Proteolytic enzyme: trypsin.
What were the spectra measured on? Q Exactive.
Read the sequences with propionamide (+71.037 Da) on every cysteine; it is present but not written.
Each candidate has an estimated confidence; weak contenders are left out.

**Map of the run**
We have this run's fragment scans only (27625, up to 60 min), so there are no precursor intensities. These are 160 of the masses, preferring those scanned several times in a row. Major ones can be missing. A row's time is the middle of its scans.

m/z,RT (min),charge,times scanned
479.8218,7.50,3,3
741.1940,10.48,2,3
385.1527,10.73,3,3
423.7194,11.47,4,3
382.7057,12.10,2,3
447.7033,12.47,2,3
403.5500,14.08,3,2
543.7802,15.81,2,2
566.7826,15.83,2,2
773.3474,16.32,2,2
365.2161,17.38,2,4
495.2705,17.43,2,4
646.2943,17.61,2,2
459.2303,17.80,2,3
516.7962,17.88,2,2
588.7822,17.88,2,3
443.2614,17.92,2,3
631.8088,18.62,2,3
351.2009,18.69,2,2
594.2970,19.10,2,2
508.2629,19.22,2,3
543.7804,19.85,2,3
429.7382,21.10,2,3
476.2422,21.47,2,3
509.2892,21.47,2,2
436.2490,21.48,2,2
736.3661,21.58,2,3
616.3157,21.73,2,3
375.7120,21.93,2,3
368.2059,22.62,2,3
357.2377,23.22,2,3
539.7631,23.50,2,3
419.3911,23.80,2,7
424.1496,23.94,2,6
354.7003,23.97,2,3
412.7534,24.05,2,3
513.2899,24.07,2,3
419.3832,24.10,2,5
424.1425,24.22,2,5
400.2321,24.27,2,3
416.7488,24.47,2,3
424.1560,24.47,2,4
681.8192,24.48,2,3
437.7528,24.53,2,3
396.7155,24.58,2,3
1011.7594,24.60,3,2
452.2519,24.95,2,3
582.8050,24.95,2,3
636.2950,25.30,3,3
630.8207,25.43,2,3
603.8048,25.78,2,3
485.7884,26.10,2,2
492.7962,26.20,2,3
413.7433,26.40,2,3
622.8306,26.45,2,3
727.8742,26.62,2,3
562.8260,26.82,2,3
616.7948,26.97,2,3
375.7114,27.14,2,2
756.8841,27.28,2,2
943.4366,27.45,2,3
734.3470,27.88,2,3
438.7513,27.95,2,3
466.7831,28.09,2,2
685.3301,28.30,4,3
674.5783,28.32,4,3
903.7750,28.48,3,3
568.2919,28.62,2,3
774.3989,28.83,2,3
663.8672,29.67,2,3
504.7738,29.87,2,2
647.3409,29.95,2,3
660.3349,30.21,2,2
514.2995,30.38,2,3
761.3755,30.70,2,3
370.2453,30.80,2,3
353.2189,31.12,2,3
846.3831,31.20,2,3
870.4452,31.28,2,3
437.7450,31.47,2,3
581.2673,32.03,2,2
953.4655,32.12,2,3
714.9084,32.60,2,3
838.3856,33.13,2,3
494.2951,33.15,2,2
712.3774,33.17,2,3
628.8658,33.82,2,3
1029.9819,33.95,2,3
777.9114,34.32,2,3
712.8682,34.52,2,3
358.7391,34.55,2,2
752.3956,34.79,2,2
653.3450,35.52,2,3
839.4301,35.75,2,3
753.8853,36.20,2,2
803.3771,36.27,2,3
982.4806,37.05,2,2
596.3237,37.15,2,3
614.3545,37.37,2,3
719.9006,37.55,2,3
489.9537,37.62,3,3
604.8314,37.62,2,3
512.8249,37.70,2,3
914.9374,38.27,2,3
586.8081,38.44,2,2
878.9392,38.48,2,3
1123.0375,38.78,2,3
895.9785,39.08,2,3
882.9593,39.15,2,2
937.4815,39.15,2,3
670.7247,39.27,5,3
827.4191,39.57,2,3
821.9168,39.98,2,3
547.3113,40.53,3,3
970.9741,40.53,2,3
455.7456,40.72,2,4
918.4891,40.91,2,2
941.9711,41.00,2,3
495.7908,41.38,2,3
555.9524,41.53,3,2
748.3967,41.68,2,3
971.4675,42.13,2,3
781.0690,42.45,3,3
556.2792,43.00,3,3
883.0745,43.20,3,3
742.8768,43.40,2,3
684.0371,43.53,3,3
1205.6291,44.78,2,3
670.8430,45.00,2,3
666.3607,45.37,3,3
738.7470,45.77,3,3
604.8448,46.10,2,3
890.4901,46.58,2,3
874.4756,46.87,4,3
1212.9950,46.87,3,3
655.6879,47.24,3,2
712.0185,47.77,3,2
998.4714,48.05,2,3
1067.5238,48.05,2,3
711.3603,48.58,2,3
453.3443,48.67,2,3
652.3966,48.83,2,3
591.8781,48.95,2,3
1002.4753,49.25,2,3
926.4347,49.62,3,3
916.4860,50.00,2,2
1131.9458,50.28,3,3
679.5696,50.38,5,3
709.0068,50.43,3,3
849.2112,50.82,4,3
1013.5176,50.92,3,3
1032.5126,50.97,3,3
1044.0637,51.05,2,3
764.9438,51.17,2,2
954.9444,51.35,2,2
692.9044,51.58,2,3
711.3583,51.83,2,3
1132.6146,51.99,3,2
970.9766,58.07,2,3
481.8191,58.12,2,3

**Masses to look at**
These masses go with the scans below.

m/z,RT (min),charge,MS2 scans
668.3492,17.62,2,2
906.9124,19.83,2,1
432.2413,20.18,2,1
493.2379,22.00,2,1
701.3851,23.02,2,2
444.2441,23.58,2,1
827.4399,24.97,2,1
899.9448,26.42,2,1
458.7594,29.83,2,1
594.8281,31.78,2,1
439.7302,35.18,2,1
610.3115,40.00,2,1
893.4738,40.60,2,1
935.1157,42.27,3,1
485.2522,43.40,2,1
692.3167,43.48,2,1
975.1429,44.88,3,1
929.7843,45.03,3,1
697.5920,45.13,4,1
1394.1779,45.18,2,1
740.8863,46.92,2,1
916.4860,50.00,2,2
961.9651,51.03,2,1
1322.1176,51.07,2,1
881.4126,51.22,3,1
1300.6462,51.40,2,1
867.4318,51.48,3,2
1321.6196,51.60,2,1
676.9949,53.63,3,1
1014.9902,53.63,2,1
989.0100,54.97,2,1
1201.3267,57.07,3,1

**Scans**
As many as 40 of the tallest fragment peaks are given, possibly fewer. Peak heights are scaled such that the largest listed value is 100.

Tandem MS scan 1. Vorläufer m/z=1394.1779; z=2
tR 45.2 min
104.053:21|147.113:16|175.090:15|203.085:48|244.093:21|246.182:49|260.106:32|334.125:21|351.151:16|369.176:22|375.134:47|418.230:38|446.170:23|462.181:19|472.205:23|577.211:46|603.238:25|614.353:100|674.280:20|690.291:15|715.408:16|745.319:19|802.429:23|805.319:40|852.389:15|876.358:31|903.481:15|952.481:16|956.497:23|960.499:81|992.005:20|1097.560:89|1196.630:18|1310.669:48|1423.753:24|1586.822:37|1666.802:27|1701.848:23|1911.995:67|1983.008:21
Match: MAMQDLDAPIDYINVHGTSTPVGDVK - secure
Labelled peaks:
  147.11 y1 +K
  246.18 y2 +V
  418.23 y4 +GD
  614.35 y6 +PV
  715.41 y7 +T
  802.43 y8 +S
  903.48 y9 +T
  960.50 y10 +G
  1097.56 y11 +H
  1196.63 y12 +V
  1310.67 y13 +N
  1423.75 y14 +I
  1586.82 y15 +Y
  1701.85 y16 +D
  1912.00 y18 +PI
  956.50 y18^2
  1983.01 y19 +A
  992.01 y19^2
  203.09 b2 +MA
  334.13 b3 +M
  462.18 b4 +Q
  577.21 b5 +D
  690.29 b6 +L
  805.32 b7 +D
  876.36 b8 +A
  175.09 a2
  244.09 internal QD
  260.11 internal MQ
  369.18 internal PVGD
  375.13 internal MQD
  446.17 internal AMQD
  472.21 internal QDLD
  104.05 immonium M

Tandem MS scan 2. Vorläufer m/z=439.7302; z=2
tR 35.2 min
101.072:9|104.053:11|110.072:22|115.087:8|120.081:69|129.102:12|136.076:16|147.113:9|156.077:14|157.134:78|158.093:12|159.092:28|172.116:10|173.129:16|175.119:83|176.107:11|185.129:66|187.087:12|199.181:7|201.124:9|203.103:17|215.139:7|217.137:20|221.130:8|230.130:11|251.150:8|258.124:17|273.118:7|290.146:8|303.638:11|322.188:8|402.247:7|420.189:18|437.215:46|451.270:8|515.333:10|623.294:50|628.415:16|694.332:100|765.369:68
Match: LAAWFDR - secure
Labelled peaks:
  175.12 y1 +R
  290.15 y2 +D
  437.22 y3 +F
  623.29 y4 +W
  694.33 y5 +A
  765.37 y6 +A
  185.13 b2 +LA
  158.09 y1-NH3
  273.12 y2-NH3
  420.19 y3-NH3
  303.64 y4-NH3^2
  157.13 a2
  230.13 internal AW-CO
  258.12 internal AW
  120.08 immonium F
  159.09 immonium W

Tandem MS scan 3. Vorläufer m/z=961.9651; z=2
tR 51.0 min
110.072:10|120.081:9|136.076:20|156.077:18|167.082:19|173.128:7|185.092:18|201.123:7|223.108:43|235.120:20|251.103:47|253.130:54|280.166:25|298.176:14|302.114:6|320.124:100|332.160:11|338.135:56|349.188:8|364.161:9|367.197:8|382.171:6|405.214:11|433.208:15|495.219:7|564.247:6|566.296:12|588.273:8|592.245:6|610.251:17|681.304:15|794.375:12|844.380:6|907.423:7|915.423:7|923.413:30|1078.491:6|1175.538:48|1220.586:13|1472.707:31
Match: SYSLPSLPYAYDALEPH - secure
Labelled peaks:
  156.08 y1 +H
  253.13 y2 +P
  382.17 y3 +E
  566.30 y5 +AL
  844.38 y7 +YD
  915.42 y8 +A
  1078.49 y9 +Y
  1175.54 y10 +P
  588.27 y10^2
  1472.71 y13 +PSL
  251.10 b2 +SY
  338.14 b3 +S
  235.12 y2-H2O
  364.16 y3-H2O
  320.12 b3-H2O
  433.21 b4-H2O
  223.11 a2
  167.08 internal PS-H2O
  173.13 internal SL-CO
  185.09 internal PS
  201.12 internal SL
  280.17 internal SLP-H2O
  298.18 internal SLP
  332.16 internal PYA
  610.25 internal PYAYD
  110.07 immonium H
  136.08 immonium Y

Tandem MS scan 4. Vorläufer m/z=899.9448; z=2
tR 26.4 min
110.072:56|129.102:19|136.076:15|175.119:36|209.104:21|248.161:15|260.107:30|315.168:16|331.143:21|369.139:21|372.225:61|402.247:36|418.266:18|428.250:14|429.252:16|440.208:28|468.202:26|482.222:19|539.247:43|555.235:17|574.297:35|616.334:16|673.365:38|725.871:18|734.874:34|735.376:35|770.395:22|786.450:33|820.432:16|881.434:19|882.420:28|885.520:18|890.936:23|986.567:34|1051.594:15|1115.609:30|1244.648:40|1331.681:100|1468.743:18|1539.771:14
Match: MQAHSEETVIVGDNLR - secure
Labelled peaks:
  175.12 y1 +R
  402.25 y3 +NL
  574.30 y5 +GD
  673.37 y6 +V
  786.45 y7 +I
  885.52 y8 +V
  986.57 y9 +T
  1115.61 y10 +E
  1244.65 y11 +E
  1331.68 y12 +S
  1468.74 y13 +H
  734.87 y13^2
  1539.77 y14 +A
  770.40 y14^2
  260.11 b2 +MQ
  331.14 b3 +A
  468.20 b4 +H
  555.24 b5 +S
  725.87 y13-H2O^2
  440.21 a4
  890.94 p-H2O^2
  209.10 internal AH
  110.07 immonium H
  735.38 y13^2 iso1

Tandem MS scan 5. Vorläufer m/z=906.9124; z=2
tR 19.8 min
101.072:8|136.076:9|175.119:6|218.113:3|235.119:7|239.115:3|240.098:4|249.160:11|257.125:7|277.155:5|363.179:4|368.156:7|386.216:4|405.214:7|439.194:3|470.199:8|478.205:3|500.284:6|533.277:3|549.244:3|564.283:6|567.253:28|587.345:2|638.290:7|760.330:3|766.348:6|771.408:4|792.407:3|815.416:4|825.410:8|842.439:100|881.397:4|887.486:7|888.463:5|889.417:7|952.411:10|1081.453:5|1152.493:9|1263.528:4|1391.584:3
Match: YLQQQAEGEGAAPHQDA - secure
Labelled peaks:
  470.20 y4
  567.25 y5 +P
  638.29 y6 +A
  766.35 y8 +GA
  952.41 y10 +GE
  1081.45 y11 +E
  1152.49 y12 +A
  277.16 b2 +YL
  405.21 b3 +Q
  533.28 b4 +Q
  549.24 y5-H2O
  439.19 y9-H2O^2
  1263.53 y13-NH3
  1391.58 y14-NH3
  760.33 y15-NH3^2
  249.16 a2
  363.18 internal PHQ
  478.21 internal PHQD
  101.07 immonium Q
  136.08 immonium Y

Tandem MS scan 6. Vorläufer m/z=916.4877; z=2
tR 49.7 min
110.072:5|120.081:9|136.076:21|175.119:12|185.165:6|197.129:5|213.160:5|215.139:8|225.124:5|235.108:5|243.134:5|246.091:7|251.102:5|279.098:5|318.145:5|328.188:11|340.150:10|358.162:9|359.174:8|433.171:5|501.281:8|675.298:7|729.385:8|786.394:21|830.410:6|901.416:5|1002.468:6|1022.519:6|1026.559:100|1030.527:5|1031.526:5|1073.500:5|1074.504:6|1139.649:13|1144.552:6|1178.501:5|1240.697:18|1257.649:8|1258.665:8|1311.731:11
Match: ELDYATLPAEVVEQVR - probable
Labelled peaks:
  175.12 y1 +R
  1026.56 y9
  1139.65 y10 +L
  1240.70 y11 +T
  1311.73 y12 +A
  243.13 b2 +EL
  358.16 b3 +D
  729.39 y13-NH3^2
  225.12 b2-H2O
  340.15 b3-H2O
  675.30 b6-H2O
  215.14 a2
  235.11 internal YA
  251.10 internal DY-CO
  279.10 internal DY
  328.19 internal EVV
  136.08 immonium Y

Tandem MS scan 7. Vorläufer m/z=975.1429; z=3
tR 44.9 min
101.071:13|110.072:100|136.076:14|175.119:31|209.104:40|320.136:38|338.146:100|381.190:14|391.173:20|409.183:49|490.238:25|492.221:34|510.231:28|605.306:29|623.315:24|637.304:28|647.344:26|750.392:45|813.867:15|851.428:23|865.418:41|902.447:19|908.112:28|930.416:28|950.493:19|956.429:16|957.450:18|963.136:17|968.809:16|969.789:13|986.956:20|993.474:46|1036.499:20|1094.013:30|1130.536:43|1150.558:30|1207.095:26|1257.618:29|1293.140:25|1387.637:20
Match: EAHATLLDVLSEQQEQHQDLFNSNR selected as M+1 - secure
Labelled peaks:
  175.12 y1 +R
  490.24 y4 +NSN
  637.30 y5 +F
  750.39 y6 +L
  865.42 y7 +D
  993.47 y8 +Q
  1130.54 y9 +H
  1387.64 y11 +EQ
  930.42 y15^2
  986.96 y16^2 +L
  1036.50 y17^2 +V
  1094.01 y18^2 +D
  1150.56 y19^2 +L
  1207.10 y20^2 +L
  1257.62 y21^2 +T
  1293.14 y22^2 +A
  908.11 y23^3 +H
  338.15 b3 +EAH
  409.18 b4 +A
  510.23 b5 +T
  623.32 b6 +L
  851.43 b8 +LD
  950.49 b9 +V
  813.87 y13-NH3^2
  320.14 b3-H2O
  391.17 b4-H2O
  492.22 b5-H2O
  605.31 b6-H2O
  381.19 a4
  968.81 p-H2O^3
  209.10 internal AH
  101.07 immonium Q
  110.07 immonium H

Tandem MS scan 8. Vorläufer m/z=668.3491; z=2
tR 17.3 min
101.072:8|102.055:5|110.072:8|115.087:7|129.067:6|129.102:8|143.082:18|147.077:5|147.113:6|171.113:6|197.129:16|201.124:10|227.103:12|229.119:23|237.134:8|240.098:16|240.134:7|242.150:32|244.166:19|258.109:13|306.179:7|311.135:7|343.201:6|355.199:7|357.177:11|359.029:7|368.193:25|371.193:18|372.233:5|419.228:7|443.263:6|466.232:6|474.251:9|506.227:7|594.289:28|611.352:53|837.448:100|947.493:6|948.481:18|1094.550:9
Match: AAVEQPEPAAQPK - secure
Labelled peaks:
  147.11 y1 +K
  244.17 y2 +P
  443.26 y4 +AQ
  611.35 y6 +PA
  306.18 y6^2
  837.45 y8 +PE
  419.23 y8^2
  1094.55 y10 +EQ
  143.08 b2 +AA
  242.15 b3 +V
  371.19 b4 +E
  129.10 y1-H2O
  355.20 y3-NH3
  947.49 y9-H2O
  948.48 y9-NH3
  474.25 y9-H2O^2
  115.09 a2
  343.20 a4
  171.11 internal AV
  201.12 internal VE-CO
  227.10 internal PE
  229.12 internal VE
  240.10 internal EQ-H2O
  240.13 internal PAA
  258.11 internal EQ
  357.18 internal VEQ
  368.19 internal PAAQ
  466.23 internal PEPAA
  594.29 internal PEPAAQ
  101.07 immonium Q
  102.06 immonium E

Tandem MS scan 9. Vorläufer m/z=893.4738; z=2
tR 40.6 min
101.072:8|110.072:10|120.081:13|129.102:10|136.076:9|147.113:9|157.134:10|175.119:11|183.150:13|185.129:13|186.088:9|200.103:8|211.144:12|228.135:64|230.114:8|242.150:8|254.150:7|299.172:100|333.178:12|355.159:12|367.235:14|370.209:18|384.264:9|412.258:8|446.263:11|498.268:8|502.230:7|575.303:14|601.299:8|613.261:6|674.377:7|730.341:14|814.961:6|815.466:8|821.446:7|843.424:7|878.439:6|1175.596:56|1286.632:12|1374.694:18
Match: LNAIAQPEQFVEIGEK - secure
Labelled peaks:
  147.11 y1 +K
  333.18 y3 +GE
  446.26 y4 +I
  575.30 y5 +E
  674.38 y6 +V
  821.45 y7 +F
  1175.60 y10 +PEQ
  1374.69 y12 +AQ
  228.14 b2 +LN
  299.17 b3 +A
  412.26 b4 +I
  129.10 y1-H2O
  1286.63 y11-NH3
  384.26 a4
  157.13 internal AI-CO
  185.13 internal AI
  186.09 internal NA
  200.10 internal AQ
  355.16 internal QPE
  370.21 internal NAIA
  502.23 internal PEQF
  601.30 internal PEQFV
  730.34 internal PEQFVE
  101.07 immonium Q
  120.08 immonium F

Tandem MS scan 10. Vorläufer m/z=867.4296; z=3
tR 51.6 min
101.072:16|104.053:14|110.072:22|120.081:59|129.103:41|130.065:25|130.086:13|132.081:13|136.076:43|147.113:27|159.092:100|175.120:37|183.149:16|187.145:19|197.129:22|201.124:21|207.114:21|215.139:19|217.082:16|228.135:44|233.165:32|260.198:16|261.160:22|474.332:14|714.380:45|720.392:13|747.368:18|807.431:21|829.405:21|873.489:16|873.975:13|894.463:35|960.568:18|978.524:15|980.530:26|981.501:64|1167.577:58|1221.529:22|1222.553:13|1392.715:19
Match: FISEQAAGGTSGDLVWSSSMDTILK - probable
Labelled peaks:
  147.11 y1 +K
  260.20 y2 +L
  187.15 y3^2 +I
  474.33 y4 +T
  720.39 y6 +MD
  807.43 y7 +S
  894.46 y8 +S
  981.50 y9 +S
  1167.58 y10 +W
  261.16 b2 +FI
  747.37 b7
  1221.53 b13
  129.10 y1-H2O
  130.09 y1-NH3
  233.17 a2
  197.13 internal TI-H2O
  201.12 internal IS
  215.14 internal TI
  217.08 internal SE
  101.07 immonium Q
  104.05 immonium M
  120.08 immonium F
  159.09 immonium W

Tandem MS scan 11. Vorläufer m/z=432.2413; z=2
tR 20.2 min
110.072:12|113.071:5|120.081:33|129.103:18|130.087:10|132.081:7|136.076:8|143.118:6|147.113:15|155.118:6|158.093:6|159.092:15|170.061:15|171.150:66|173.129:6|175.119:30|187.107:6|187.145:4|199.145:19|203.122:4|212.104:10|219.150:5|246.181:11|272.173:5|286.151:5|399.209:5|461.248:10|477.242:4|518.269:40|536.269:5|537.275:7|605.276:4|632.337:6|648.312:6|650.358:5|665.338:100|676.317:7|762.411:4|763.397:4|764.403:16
Match: VVFGSAQR - secure
Labelled peaks:
  175.12 y1 +R
  461.25 y4 +SAQ
  518.27 y5 +G
  665.34 y6 +F
  764.40 y7 +V
  199.15 b2 +VV
  158.09 y1-NH3
  286.15 y2-NH3
  648.31 y6-NH3
  171.15 a2
  120.08 immonium F

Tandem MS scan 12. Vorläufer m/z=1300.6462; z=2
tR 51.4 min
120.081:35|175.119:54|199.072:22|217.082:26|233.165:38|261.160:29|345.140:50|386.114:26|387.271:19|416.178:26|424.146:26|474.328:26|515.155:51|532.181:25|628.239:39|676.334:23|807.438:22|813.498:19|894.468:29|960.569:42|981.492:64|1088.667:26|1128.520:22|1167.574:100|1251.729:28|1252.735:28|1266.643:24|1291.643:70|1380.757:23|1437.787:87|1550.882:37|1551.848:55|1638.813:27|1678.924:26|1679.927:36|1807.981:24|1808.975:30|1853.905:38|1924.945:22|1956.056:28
Same neutral mass as scan 10, at another charge and at about the same time. Shared peaks include scan 10's b2, y4, y7, y8, y9 and y10.
Match: FISEQAAGGTSGDLVWSSSMDTILK - probable
Labelled peaks:
  474.33 y4
  807.44 y7 +SMD
  894.47 y8 +S
  981.49 y9 +S
  1167.57 y10 +W
  1266.64 y11 +V
  1638.81 y15
  1853.91 y18 +GGT
  1924.95 y19 +A
  261.16 b2 +FI
  676.33 b6
  233.17 a2
  1291.64 p-H2O^2
  345.14 internal SEQ
  416.18 internal SEQA
  120.08 immonium F

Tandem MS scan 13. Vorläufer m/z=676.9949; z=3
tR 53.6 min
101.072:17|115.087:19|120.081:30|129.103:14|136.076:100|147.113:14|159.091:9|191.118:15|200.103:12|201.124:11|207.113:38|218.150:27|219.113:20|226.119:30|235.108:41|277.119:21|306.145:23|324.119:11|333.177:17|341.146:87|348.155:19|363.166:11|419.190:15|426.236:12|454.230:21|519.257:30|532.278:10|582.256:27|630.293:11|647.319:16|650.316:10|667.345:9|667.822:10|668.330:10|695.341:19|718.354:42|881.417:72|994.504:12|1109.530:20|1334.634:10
Match: YAAFEIPQDIYAQWDAK - secure
Labelled peaks:
  147.11 y1 +K
  218.15 y2 +A
  333.18 y3 +D
  519.26 y4 +W
  647.32 y5 +Q
  718.35 y6 +A
  881.42 y7 +Y
  994.50 y8 +I
  1109.53 y9 +D
  1334.63 y11 +PQ
  667.82 y11^2
  235.11 b2 +YA
  306.15 b3 +A
  582.26 b5 +FE
  695.34 b6 +I
  129.10 y1-H2O
  201.12 y2-NH3
  630.29 y5-NH3
  207.11 a2
  667.35 a6
  191.12 internal AF-CO
  200.10 internal AQ
  219.11 internal AF
  226.12 internal PQ
  277.12 internal FE
  341.15 internal PQD
  348.16 internal AFE
  363.17 internal YAQ
  419.19 internal AAFE
  454.23 internal IPQD
  101.07 immonium Q
  120.08 immonium F
  136.08 immonium Y
  159.09 immonium W

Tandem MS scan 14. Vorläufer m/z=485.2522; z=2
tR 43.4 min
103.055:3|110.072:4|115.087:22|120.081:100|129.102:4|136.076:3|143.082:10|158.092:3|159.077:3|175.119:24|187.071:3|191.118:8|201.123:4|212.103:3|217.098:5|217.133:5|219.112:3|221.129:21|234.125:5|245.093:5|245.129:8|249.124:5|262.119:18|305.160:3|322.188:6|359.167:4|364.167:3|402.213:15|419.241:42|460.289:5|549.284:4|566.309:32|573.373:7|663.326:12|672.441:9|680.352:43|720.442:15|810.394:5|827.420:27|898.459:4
Match: AAFNFPFR - secure
Labelled peaks:
  175.12 y1 +R
  322.19 y2 +F
  419.24 y3 +P
  566.31 y4 +F
  680.35 y5 +N
  827.42 y6 +F
  898.46 y7 +A
  143.08 b2 +AA
  158.09 y1-NH3
  305.16 y2-NH3
  402.21 y3-NH3
  549.28 y4-NH3
  663.33 y5-NH3
  810.39 y6-NH3
  115.09 a2
  191.12 internal AF-CO
  217.13 internal FP-CO
  219.11 internal AF
  234.13 internal FN-CO
  245.13 internal FP
  262.12 internal FN
  120.08 immonium F

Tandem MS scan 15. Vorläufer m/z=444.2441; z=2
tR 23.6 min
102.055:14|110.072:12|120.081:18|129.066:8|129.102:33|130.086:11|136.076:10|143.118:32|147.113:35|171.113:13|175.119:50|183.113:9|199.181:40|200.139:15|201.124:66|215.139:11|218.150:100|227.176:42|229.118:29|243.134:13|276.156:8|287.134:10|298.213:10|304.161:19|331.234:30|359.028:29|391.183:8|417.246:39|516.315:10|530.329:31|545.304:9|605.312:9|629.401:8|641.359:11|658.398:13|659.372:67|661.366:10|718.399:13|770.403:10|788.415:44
Match: VEELLER - secure
Labelled peaks:
  175.12 y1 +R
  304.16 y2 +E
  417.25 y3 +L
  530.33 y4 +L
  659.37 y5 +E
  788.42 y6 +E
  229.12 b2 +VE
  287.13 y2-NH3
  641.36 y5-H2O
  770.40 y6-H2O
  201.12 a2
  102.06 immonium E

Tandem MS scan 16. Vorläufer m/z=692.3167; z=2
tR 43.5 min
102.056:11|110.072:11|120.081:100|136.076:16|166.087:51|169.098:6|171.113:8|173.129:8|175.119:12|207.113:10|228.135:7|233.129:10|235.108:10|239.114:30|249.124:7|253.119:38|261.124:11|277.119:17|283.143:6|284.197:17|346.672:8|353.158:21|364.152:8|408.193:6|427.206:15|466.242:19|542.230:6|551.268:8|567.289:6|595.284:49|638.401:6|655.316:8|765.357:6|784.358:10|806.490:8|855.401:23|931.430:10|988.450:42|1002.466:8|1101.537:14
Match: no reliable match
A peptide near this m/z would explain some peaks: LGLLGFEIDHDR (2+, m/z 692.87): b2 171.11, y1 175.12, b3 284.20, y3 427.21, y4 542.23, y5 655.32, y6 784.36, y7 931.43, y8 988.45, y9 1101.54

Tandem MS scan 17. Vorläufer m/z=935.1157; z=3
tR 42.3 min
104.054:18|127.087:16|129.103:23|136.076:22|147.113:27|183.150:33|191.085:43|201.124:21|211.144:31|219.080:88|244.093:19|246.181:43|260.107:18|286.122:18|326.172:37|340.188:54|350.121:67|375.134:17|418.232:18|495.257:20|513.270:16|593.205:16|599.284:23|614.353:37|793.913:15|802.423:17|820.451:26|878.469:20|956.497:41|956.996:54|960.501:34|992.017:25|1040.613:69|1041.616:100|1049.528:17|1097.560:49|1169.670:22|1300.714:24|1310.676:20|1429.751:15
Relative to scan 1, the neutral mass is about 15.98 Da heavier. Shared peaks include scan 1's y2, y4, y6, y10, y11, y13, y18^2 and y19^2. Moved by the same mass: that scan's b5 to 593.21.
Match: M(ox)AMQDLDAPIDYINVHGTSTPVGDVK - probable / MAM(ox)QDLDAPIDYINVHGTSTPVGDVK - outside chance
Labelled peaks for the first candidate:
  147.11 y1 +K
  246.18 y2 +V
  418.23 y4 +GD
  614.35 y6 +PV
  960.50 y10
  1097.56 y11 +H
  1310.68 y13 +NV
  793.91 y15^2 +YI
  956.50 y18^2 +PID
  992.02 y19^2 +A
  1049.53 y20^2 +D
  219.08 b2 +M(ox)A
  350.12 b3 +M
  593.21 b5 +QD
  129.10 y1-H2O
  286.12 b3-CH4SO
  191.09 a2
  183.15 internal PI-CO
  211.14 internal PI
  244.09 internal QD
  260.11 internal MQ
  326.17 internal PID
  375.13 internal MQD
  104.05 immonium M
  136.08 immonium Y
  957.00 y18^2 iso1

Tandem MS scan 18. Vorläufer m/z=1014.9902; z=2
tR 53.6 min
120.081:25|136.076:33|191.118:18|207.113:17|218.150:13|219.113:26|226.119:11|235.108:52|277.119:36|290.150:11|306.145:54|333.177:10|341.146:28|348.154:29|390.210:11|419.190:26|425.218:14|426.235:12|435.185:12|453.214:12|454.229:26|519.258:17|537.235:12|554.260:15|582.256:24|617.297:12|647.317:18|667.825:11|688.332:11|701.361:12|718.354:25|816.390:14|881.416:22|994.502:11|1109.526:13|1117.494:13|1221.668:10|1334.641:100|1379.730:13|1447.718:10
The same neutral mass as scan 13, at another charge and at about the same time. Recurring here: that scan's y4, y5, y6, y7, y8, y9, y11 and y11^2.
Match: YAAFEIPQDIYAQWDAK - secure
Labelled peaks:
  218.15 y2 +AK
  333.18 y3 +D
  519.26 y4 +W
  647.32 y5 +Q
  718.35 y6 +A
  881.42 y7 +Y
  994.50 y8 +I
  1109.53 y9 +D
  1334.64 y11 +PQ
  667.83 y11^2
  1447.72 y12 +I
  235.11 b2 +YA
  306.15 b3 +A
  453.21 b4 +F
  582.26 b5 +E
  207.11 a2
  425.22 a4
  554.26 a5
  191.12 internal AF-CO
  219.11 internal AF
  226.12 internal PQ
  277.12 internal FE
  290.15 internal AAF
  341.15 internal PQD
  348.15 internal AFE
  419.19 internal AAFE
  454.23 internal IPQD
  617.30 internal PQDIY
  688.33 internal PQDIYA
  120.08 immonium F
  136.08 immonium Y

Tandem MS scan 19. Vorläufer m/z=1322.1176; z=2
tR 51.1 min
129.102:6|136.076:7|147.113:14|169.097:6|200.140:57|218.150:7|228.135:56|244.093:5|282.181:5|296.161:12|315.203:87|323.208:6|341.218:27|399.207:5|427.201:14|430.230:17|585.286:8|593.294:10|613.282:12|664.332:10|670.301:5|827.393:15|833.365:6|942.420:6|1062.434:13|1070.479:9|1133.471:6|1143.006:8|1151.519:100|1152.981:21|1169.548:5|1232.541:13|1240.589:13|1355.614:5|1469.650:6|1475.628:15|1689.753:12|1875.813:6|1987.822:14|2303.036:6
Match: NLIPPTMWGYNDAVQDYAYDPAK selected as M+1 - secure
Labelled peaks:
  147.11 y1 +K
  218.15 y2 +A
  315.20 y3 +P
  430.23 y4 +D
  593.29 y5 +Y
  664.33 y6 +A
  827.39 y7 +Y
  942.42 y8 +D
  1070.48 y9 +Q
  1169.55 y10 +V
  1240.59 y11 +A
  1355.61 y12 +D
  1469.65 y13 +N
  1689.75 y15 +GY
  1875.81 y16 +W
  1151.52 y20^2
  228.14 b2 +NL
  341.22 b3 +I
  129.10 y1-H2O
  1143.01 y20-NH3^2
  323.21 b3-H2O
  200.14 a2
  169.10 internal PA
  244.09 internal QD
  296.16 internal PPT
  427.20 internal PPTM
  613.28 internal PPTMW
  670.30 internal PPTMWG
  136.08 immonium Y

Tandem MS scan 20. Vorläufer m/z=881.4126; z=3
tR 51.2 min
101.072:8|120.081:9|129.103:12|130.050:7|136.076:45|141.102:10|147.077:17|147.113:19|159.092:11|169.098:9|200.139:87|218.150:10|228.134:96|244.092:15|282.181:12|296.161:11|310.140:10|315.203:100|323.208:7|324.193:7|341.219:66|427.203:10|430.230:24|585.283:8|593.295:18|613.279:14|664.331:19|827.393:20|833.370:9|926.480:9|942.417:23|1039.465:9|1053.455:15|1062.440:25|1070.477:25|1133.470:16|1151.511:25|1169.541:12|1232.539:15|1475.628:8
Match: NLIPPTMWGYNDAVQDYAYDPAK - secure
Labelled peaks:
  147.11 y1 +K
  218.15 y2 +A
  315.20 y3 +P
  430.23 y4 +D
  593.30 y5 +Y
  664.33 y6 +A
  827.39 y7 +Y
  942.42 y8 +D
  1070.48 y9 +Q
  1169.54 y10 +V
  585.28 y10^2
  1151.51 y20^2
  228.13 b2 +NL
  341.22 b3 +I
  129.10 y1-H2O
  1053.46 y9-NH3
  323.21 b3-H2O
  324.19 b3-NH3
  200.14 a2
  141.10 internal PA-CO
  169.10 internal PA
  244.09 internal QD
  296.16 internal PPT
  427.20 internal PPTM
  613.28 internal PPTMW
  101.07 immonium Q
  136.08 immonium Y
  159.09 immonium W

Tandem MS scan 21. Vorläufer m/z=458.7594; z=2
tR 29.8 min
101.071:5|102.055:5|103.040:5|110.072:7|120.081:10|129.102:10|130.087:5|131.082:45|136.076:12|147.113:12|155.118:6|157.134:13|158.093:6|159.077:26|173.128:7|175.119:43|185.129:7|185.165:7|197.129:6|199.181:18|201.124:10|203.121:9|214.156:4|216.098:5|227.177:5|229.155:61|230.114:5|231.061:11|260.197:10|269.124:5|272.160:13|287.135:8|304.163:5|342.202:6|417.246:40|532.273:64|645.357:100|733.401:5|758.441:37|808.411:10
Match: SAILDIER - secure
Labelled peaks:
  175.12 y1 +R
  304.16 y2 +E
  417.25 y3 +I
  532.27 y4 +D
  645.36 y5 +L
  758.44 y6 +I
  159.08 b2 +SA
  272.16 b3 +I
  158.09 y1-NH3
  287.14 y2-NH3
  131.08 a2
  157.13 internal AI-CO
  185.13 internal AI
  199.18 internal IL-CO
  227.18 internal IL
  342.20 internal ILD
  102.06 immonium E

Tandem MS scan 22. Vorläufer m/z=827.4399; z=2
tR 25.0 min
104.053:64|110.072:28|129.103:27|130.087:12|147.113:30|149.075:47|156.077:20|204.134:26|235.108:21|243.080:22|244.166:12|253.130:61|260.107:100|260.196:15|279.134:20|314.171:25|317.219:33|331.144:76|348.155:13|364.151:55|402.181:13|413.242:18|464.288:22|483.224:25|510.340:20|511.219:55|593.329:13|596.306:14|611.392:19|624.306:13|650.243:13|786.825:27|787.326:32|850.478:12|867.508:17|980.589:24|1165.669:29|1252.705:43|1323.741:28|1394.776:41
Match: MQAASGQLQQTHLLK - secure
Labelled peaks:
  147.11 y1 +K
  260.20 y2 +L
  510.34 y4 +HL
  611.39 y5 +T
  867.51 y7 +QQ
  980.59 y8 +L
  1165.67 y10 +GQ
  1252.71 y11 +S
  1323.74 y12 +A
  1394.78 y13 +A
  260.11 b2 +MQ
  331.14 b3 +A
  402.18 b4 +A
  129.10 y1-H2O
  130.09 y1-NH3
  850.48 y7-NH3
  243.08 b2-NH3
  104.05 immonium M
  110.07 immonium H

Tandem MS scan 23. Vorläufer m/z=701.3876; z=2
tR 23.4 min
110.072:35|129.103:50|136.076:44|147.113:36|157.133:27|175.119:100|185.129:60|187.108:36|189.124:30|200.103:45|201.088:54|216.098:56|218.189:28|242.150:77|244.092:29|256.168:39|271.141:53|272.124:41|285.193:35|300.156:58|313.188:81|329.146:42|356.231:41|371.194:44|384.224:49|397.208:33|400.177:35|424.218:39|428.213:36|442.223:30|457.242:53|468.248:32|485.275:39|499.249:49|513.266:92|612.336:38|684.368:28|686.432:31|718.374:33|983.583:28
Match: not identified

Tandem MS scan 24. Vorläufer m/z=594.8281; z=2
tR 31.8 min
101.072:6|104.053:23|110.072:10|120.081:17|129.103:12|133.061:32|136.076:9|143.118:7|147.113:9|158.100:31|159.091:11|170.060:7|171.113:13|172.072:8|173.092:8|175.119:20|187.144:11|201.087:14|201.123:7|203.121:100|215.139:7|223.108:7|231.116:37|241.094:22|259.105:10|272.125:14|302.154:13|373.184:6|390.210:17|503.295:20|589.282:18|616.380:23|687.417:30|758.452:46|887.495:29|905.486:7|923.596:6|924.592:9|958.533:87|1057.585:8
Match: MVAEAALLSQR - secure
Labelled peaks:
  175.12 y1 +R
  390.21 y3 +SQ
  503.30 y4 +L
  616.38 y5 +L
  687.42 y6 +A
  758.45 y7 +A
  887.50 y8 +E
  958.53 y9 +A
  231.12 b2 +MV
  302.15 b3 +A
  373.18 y3-NH3
  203.12 a2
  143.12 internal VA-CO
  171.11 internal VA
  173.09 internal AE-CO
  201.09 internal AE
  201.12 internal LS
  272.13 internal AEA
  101.07 immonium Q
  104.05 immonium M

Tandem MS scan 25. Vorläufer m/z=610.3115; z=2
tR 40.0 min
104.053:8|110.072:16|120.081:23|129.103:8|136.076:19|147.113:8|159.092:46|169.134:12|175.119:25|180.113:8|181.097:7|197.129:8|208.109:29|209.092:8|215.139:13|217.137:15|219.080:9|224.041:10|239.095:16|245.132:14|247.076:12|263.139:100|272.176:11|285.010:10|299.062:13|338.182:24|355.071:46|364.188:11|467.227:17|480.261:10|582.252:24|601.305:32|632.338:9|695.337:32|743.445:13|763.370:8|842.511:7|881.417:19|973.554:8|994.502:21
Match: QPLWLDEYR - secure
Labelled peaks:
  175.12 y1 +R
  338.18 y2 +Y
  467.23 y3 +E
  582.25 y4 +D
  695.34 y5 +L
  881.42 y6 +W
  994.50 y7 +L
  208.11 b2-H2O
  209.09 b2-NH3
  601.31 p-H2O^2
  136.08 immonium Y
  159.09 immonium W

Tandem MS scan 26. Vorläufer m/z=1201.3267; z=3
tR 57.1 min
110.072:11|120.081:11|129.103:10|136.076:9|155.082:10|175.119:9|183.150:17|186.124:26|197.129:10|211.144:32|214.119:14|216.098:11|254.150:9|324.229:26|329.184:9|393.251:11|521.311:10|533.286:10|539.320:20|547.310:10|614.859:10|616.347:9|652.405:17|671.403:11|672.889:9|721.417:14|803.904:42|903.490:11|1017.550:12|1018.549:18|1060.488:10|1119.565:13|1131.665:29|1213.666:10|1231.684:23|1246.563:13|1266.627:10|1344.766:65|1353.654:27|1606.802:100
Match: NVPVIGGHSGVTILPLLSQIPGVSFTDQEVADLTK - probable
Labelled peaks:
  547.31 y5
  903.49 y8 +QEV
  1119.57 y10 +TD
  1266.63 y11 +F
  1353.65 y12 +S
  1606.80 y15 +PGV
  803.90 y15^2
  214.12 b2 +NV
  1017.55 b11
  1231.68 b13 +TI
  616.35 b13^2
  1344.77 b14 +L
  672.89 b14^2
  721.42 b15^2 +P
  129.10 y1-H2O
  1213.67 b13-H2O
  186.12 a2
  155.08 internal PG
  183.15 internal LP-CO
  197.13 internal VP
  211.14 internal LP
  216.10 internal SQ
  254.15 internal PGV
  324.23 internal ILP
  329.18 internal LSQ
  539.32 internal PLLSQ
  652.41 internal PLLSQI
  110.07 immonium H
  120.08 immonium F

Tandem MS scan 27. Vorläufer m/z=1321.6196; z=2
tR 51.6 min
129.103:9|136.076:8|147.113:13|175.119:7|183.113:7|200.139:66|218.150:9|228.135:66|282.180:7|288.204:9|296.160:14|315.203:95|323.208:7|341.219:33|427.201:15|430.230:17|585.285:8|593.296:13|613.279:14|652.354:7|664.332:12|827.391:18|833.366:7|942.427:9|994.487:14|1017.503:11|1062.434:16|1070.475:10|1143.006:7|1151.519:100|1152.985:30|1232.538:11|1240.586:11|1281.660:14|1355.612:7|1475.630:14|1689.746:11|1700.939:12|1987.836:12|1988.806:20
The same neutral mass as scan 20, at another charge and at about the same time. The peaks in common include that scan's y3, y4, y5, y6, y7, y8, y9 and y20^2.
Match: NLIPPTMWGYNDAVQDYAYDPAK - secure
Labelled peaks:
  147.11 y1 +K
  218.15 y2 +A
  315.20 y3 +P
  430.23 y4 +D
  593.30 y5 +Y
  664.33 y6 +A
  827.39 y7 +Y
  942.43 y8 +D
  1070.48 y9 +Q
  1240.59 y11 +AV
  1355.61 y12 +D
  1689.75 y15 +GYN
  1151.52 y20^2
  228.14 b2 +NL
  341.22 b3 +I
  129.10 y1-H2O
  1143.01 y20-NH3^2
  323.21 b3-H2O
  200.14 a2
  296.16 internal PPT
  427.20 internal PPTM
  613.28 internal PPTMW
  136.08 immonium Y

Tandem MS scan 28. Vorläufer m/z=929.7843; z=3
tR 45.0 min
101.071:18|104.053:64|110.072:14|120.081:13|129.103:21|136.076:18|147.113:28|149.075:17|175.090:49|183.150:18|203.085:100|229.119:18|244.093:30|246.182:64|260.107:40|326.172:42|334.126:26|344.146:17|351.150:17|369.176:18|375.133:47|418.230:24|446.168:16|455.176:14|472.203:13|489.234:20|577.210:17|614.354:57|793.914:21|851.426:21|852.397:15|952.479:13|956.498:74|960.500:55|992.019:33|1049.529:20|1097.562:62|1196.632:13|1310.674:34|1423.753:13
Same neutral mass as scan 1, in a different charge state and at about the same time. Shared peaks include scan 1's y6, y10, y11, y12, y13, y14, y18^2 and y19^2.
Match: MAMQDLDAPIDYINVHGTSTPVGDVK - secure
Labelled peaks:
  147.11 y1 +K
  246.18 y2 +V
  418.23 y4 +GD
  614.35 y6 +PV
  960.50 y10
  1097.56 y11 +H
  1196.63 y12 +V
  1310.67 y13 +N
  1423.75 y14 +I
  793.91 y15^2 +Y
  851.43 y16^2 +D
  956.50 y18^2 +PI
  992.02 y19^2 +A
  1049.53 y20^2 +D
  203.09 b2 +MA
  334.13 b3 +M
  577.21 b5 +QD
  129.10 y1-H2O
  175.09 a2
  229.12 internal DL
  244.09 internal QD
  260.11 internal MQ
  326.17 internal PID
  344.15 internal DLD
  369.18 internal PVGD
  375.13 internal MQD
  446.17 internal AMQD
  472.20 internal QDLD
  489.23 internal PIDY
  101.07 immonium Q
  104.05 immonium M
  110.07 immonium H
  136.08 immonium Y

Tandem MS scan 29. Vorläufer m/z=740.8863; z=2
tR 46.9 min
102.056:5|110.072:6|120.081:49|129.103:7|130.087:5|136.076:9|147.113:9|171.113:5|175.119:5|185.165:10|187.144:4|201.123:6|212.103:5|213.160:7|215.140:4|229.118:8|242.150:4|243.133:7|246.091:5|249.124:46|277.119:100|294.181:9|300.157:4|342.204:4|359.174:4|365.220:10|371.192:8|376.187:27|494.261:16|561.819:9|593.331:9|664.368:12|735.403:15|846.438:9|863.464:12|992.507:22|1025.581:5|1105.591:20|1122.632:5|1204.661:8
Match: FEVLEQAAVEAFK - secure
Labelled peaks:
  147.11 y1 +K
  294.18 y2 +F
  365.22 y3 +A
  494.26 y4 +E
  593.33 y5 +V
  664.37 y6 +A
  735.40 y7 +A
  863.46 y8 +Q
  992.51 y9 +E
  1105.59 y10 +L
  1204.66 y11 +V
  277.12 b2 +FE
  376.19 b3 +V
  129.10 y1-H2O
  130.09 y1-NH3
  846.44 y8-NH3
  249.12 a2
  171.11 internal AV
  185.17 internal VL-CO
  201.12 internal EV-CO
  213.16 internal VL
  215.14 internal LE-CO
  229.12 internal EV
  242.15 internal AAV
  243.13 internal LE
  300.16 internal AVE
  342.20 internal EVL
  371.19 internal LEQ
  102.06 immonium E
  120.08 immonium F

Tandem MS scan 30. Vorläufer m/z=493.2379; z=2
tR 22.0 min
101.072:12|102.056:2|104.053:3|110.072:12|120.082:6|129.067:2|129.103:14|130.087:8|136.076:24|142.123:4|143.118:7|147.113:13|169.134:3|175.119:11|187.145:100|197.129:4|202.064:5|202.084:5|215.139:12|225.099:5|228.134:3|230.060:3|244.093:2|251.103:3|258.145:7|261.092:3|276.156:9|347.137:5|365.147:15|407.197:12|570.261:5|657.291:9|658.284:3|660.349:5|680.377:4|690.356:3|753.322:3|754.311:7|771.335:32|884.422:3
Match: TLNSYMEK - secure
Labelled peaks:
  147.11 y1 +K
  276.16 y2 +E
  407.20 y3 +M
  570.26 y4 +Y
  657.29 y5 +S
  771.34 y6 +N
  884.42 y7 +L
  215.14 b2 +TL
  129.10 y1-H2O
  130.09 y1-NH3
  258.15 y2-H2O
  753.32 y6-H2O
  754.31 y6-NH3
  197.13 b2-H2O
  187.15 a2
  202.08 internal NS
  228.13 internal LN
  251.10 internal SY
  261.09 internal ME
  347.14 internal NSY-H2O
  365.15 internal NSY
  102.06 immonium E
  104.05 immonium M
  136.08 immonium Y

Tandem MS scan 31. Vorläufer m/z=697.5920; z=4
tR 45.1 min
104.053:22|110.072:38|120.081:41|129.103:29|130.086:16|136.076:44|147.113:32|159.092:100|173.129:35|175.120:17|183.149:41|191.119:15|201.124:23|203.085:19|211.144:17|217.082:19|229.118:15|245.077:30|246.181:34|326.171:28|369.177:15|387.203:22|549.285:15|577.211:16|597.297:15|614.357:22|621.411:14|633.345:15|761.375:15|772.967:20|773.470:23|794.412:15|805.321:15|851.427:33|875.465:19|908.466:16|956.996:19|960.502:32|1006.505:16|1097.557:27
The same neutral mass as scan 1, in a different charge state and at about the same time. The peaks in common include scan 1's b2, b5, b7, y1, y2, y6, y10 and y11.
Match: MAMQDLDAPIDYINVHGTSTPVGDVK - probable
Labelled peaks:
  147.11 y1 +K
  246.18 y2 +V
  614.36 y6
  960.50 y10
  1097.56 y11 +H
  549.29 y11^2
  851.43 y16^2
  203.09 b2 +MA
  577.21 b5 +MQD
  805.32 b7 +LD
  129.10 y1-H2O
  130.09 y1-NH3
  326.17 internal PID
  369.18 internal PVGD
  104.05 immonium M
  110.07 immonium H
  136.08 immonium Y

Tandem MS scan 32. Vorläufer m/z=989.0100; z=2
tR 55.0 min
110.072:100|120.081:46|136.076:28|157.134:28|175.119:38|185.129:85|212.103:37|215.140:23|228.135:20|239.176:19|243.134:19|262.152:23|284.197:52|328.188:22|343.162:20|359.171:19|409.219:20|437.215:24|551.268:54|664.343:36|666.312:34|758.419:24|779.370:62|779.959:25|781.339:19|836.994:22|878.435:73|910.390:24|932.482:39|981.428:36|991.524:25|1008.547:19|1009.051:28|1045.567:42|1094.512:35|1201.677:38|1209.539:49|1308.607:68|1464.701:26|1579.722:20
Match: ALVLDGVVDLAEDDFTQR selected as M+1 - secure
Labelled peaks:
  175.12 y1 +R
  910.39 y7
  981.43 y8 +A
  1094.51 y9 +L
  1209.54 y10 +D
  1308.61 y11 +V
  1464.70 y13 +GV
  1579.72 y14 +D
  185.13 b2 +AL
  284.20 b3 +V
  157.13 a2
  328.19 internal VLD
  120.08 immonium F

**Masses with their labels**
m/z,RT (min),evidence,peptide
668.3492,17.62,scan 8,AAVEQPEPAAQPK
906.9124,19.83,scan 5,YLQQQAEGEGAAPHQDA
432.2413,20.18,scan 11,VVFGSAQR
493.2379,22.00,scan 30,TLNSYMEK
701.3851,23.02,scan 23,unassigned
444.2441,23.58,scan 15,VEELLER
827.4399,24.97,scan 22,MQAASGQLQQTHLLK
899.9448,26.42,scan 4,MQAHSEETVIVGDNLR
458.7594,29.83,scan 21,SAILDIER
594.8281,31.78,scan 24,MVAEAALLSQR
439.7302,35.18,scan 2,LAAWFDR
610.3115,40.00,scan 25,QPLWLDEYR
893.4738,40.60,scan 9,LNAIAQPEQFVEIGEK
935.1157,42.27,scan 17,M(ox)AMQDLDAPIDYINVHGTSTPVGDVK (site uncertain)
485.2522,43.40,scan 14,AAFNFPFR
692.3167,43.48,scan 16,unassigned
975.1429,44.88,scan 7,EAHATLLDVLSEQQEQHQDLFNSNR selected as M+1
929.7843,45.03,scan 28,MAMQDLDAPIDYINVHGTSTPVGDVK
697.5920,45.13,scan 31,MAMQDLDAPIDYINVHGTSTPVGDVK
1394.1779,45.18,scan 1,MAMQDLDAPIDYINVHGTSTPVGDVK
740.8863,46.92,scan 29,FEVLEQAAVEAFK
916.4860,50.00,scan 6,ELDYATLPAEVVEQVR
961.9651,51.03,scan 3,SYSLPSLPYAYDALEPH
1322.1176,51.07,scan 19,NLIPPTMWGYNDAVQDYAYDPAK selected as M+1
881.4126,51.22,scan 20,NLIPPTMWGYNDAVQDYAYDPAK
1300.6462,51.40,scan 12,FISEQAAGGTSGDLVWSSSMDTILK
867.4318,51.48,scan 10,FISEQAAGGTSGDLVWSSSMDTILK
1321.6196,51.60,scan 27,NLIPPTMWGYNDAVQDYAYDPAK
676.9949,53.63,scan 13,YAAFEIPQDIYAQWDAK
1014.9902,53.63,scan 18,YAAFEIPQDIYAQWDAK
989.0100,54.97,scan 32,ALVLDGVVDLAEDDFTQR selected as M+1
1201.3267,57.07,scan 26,NVPVIGGHSGVTILPLLSQIPGVSFTDQEVADLTK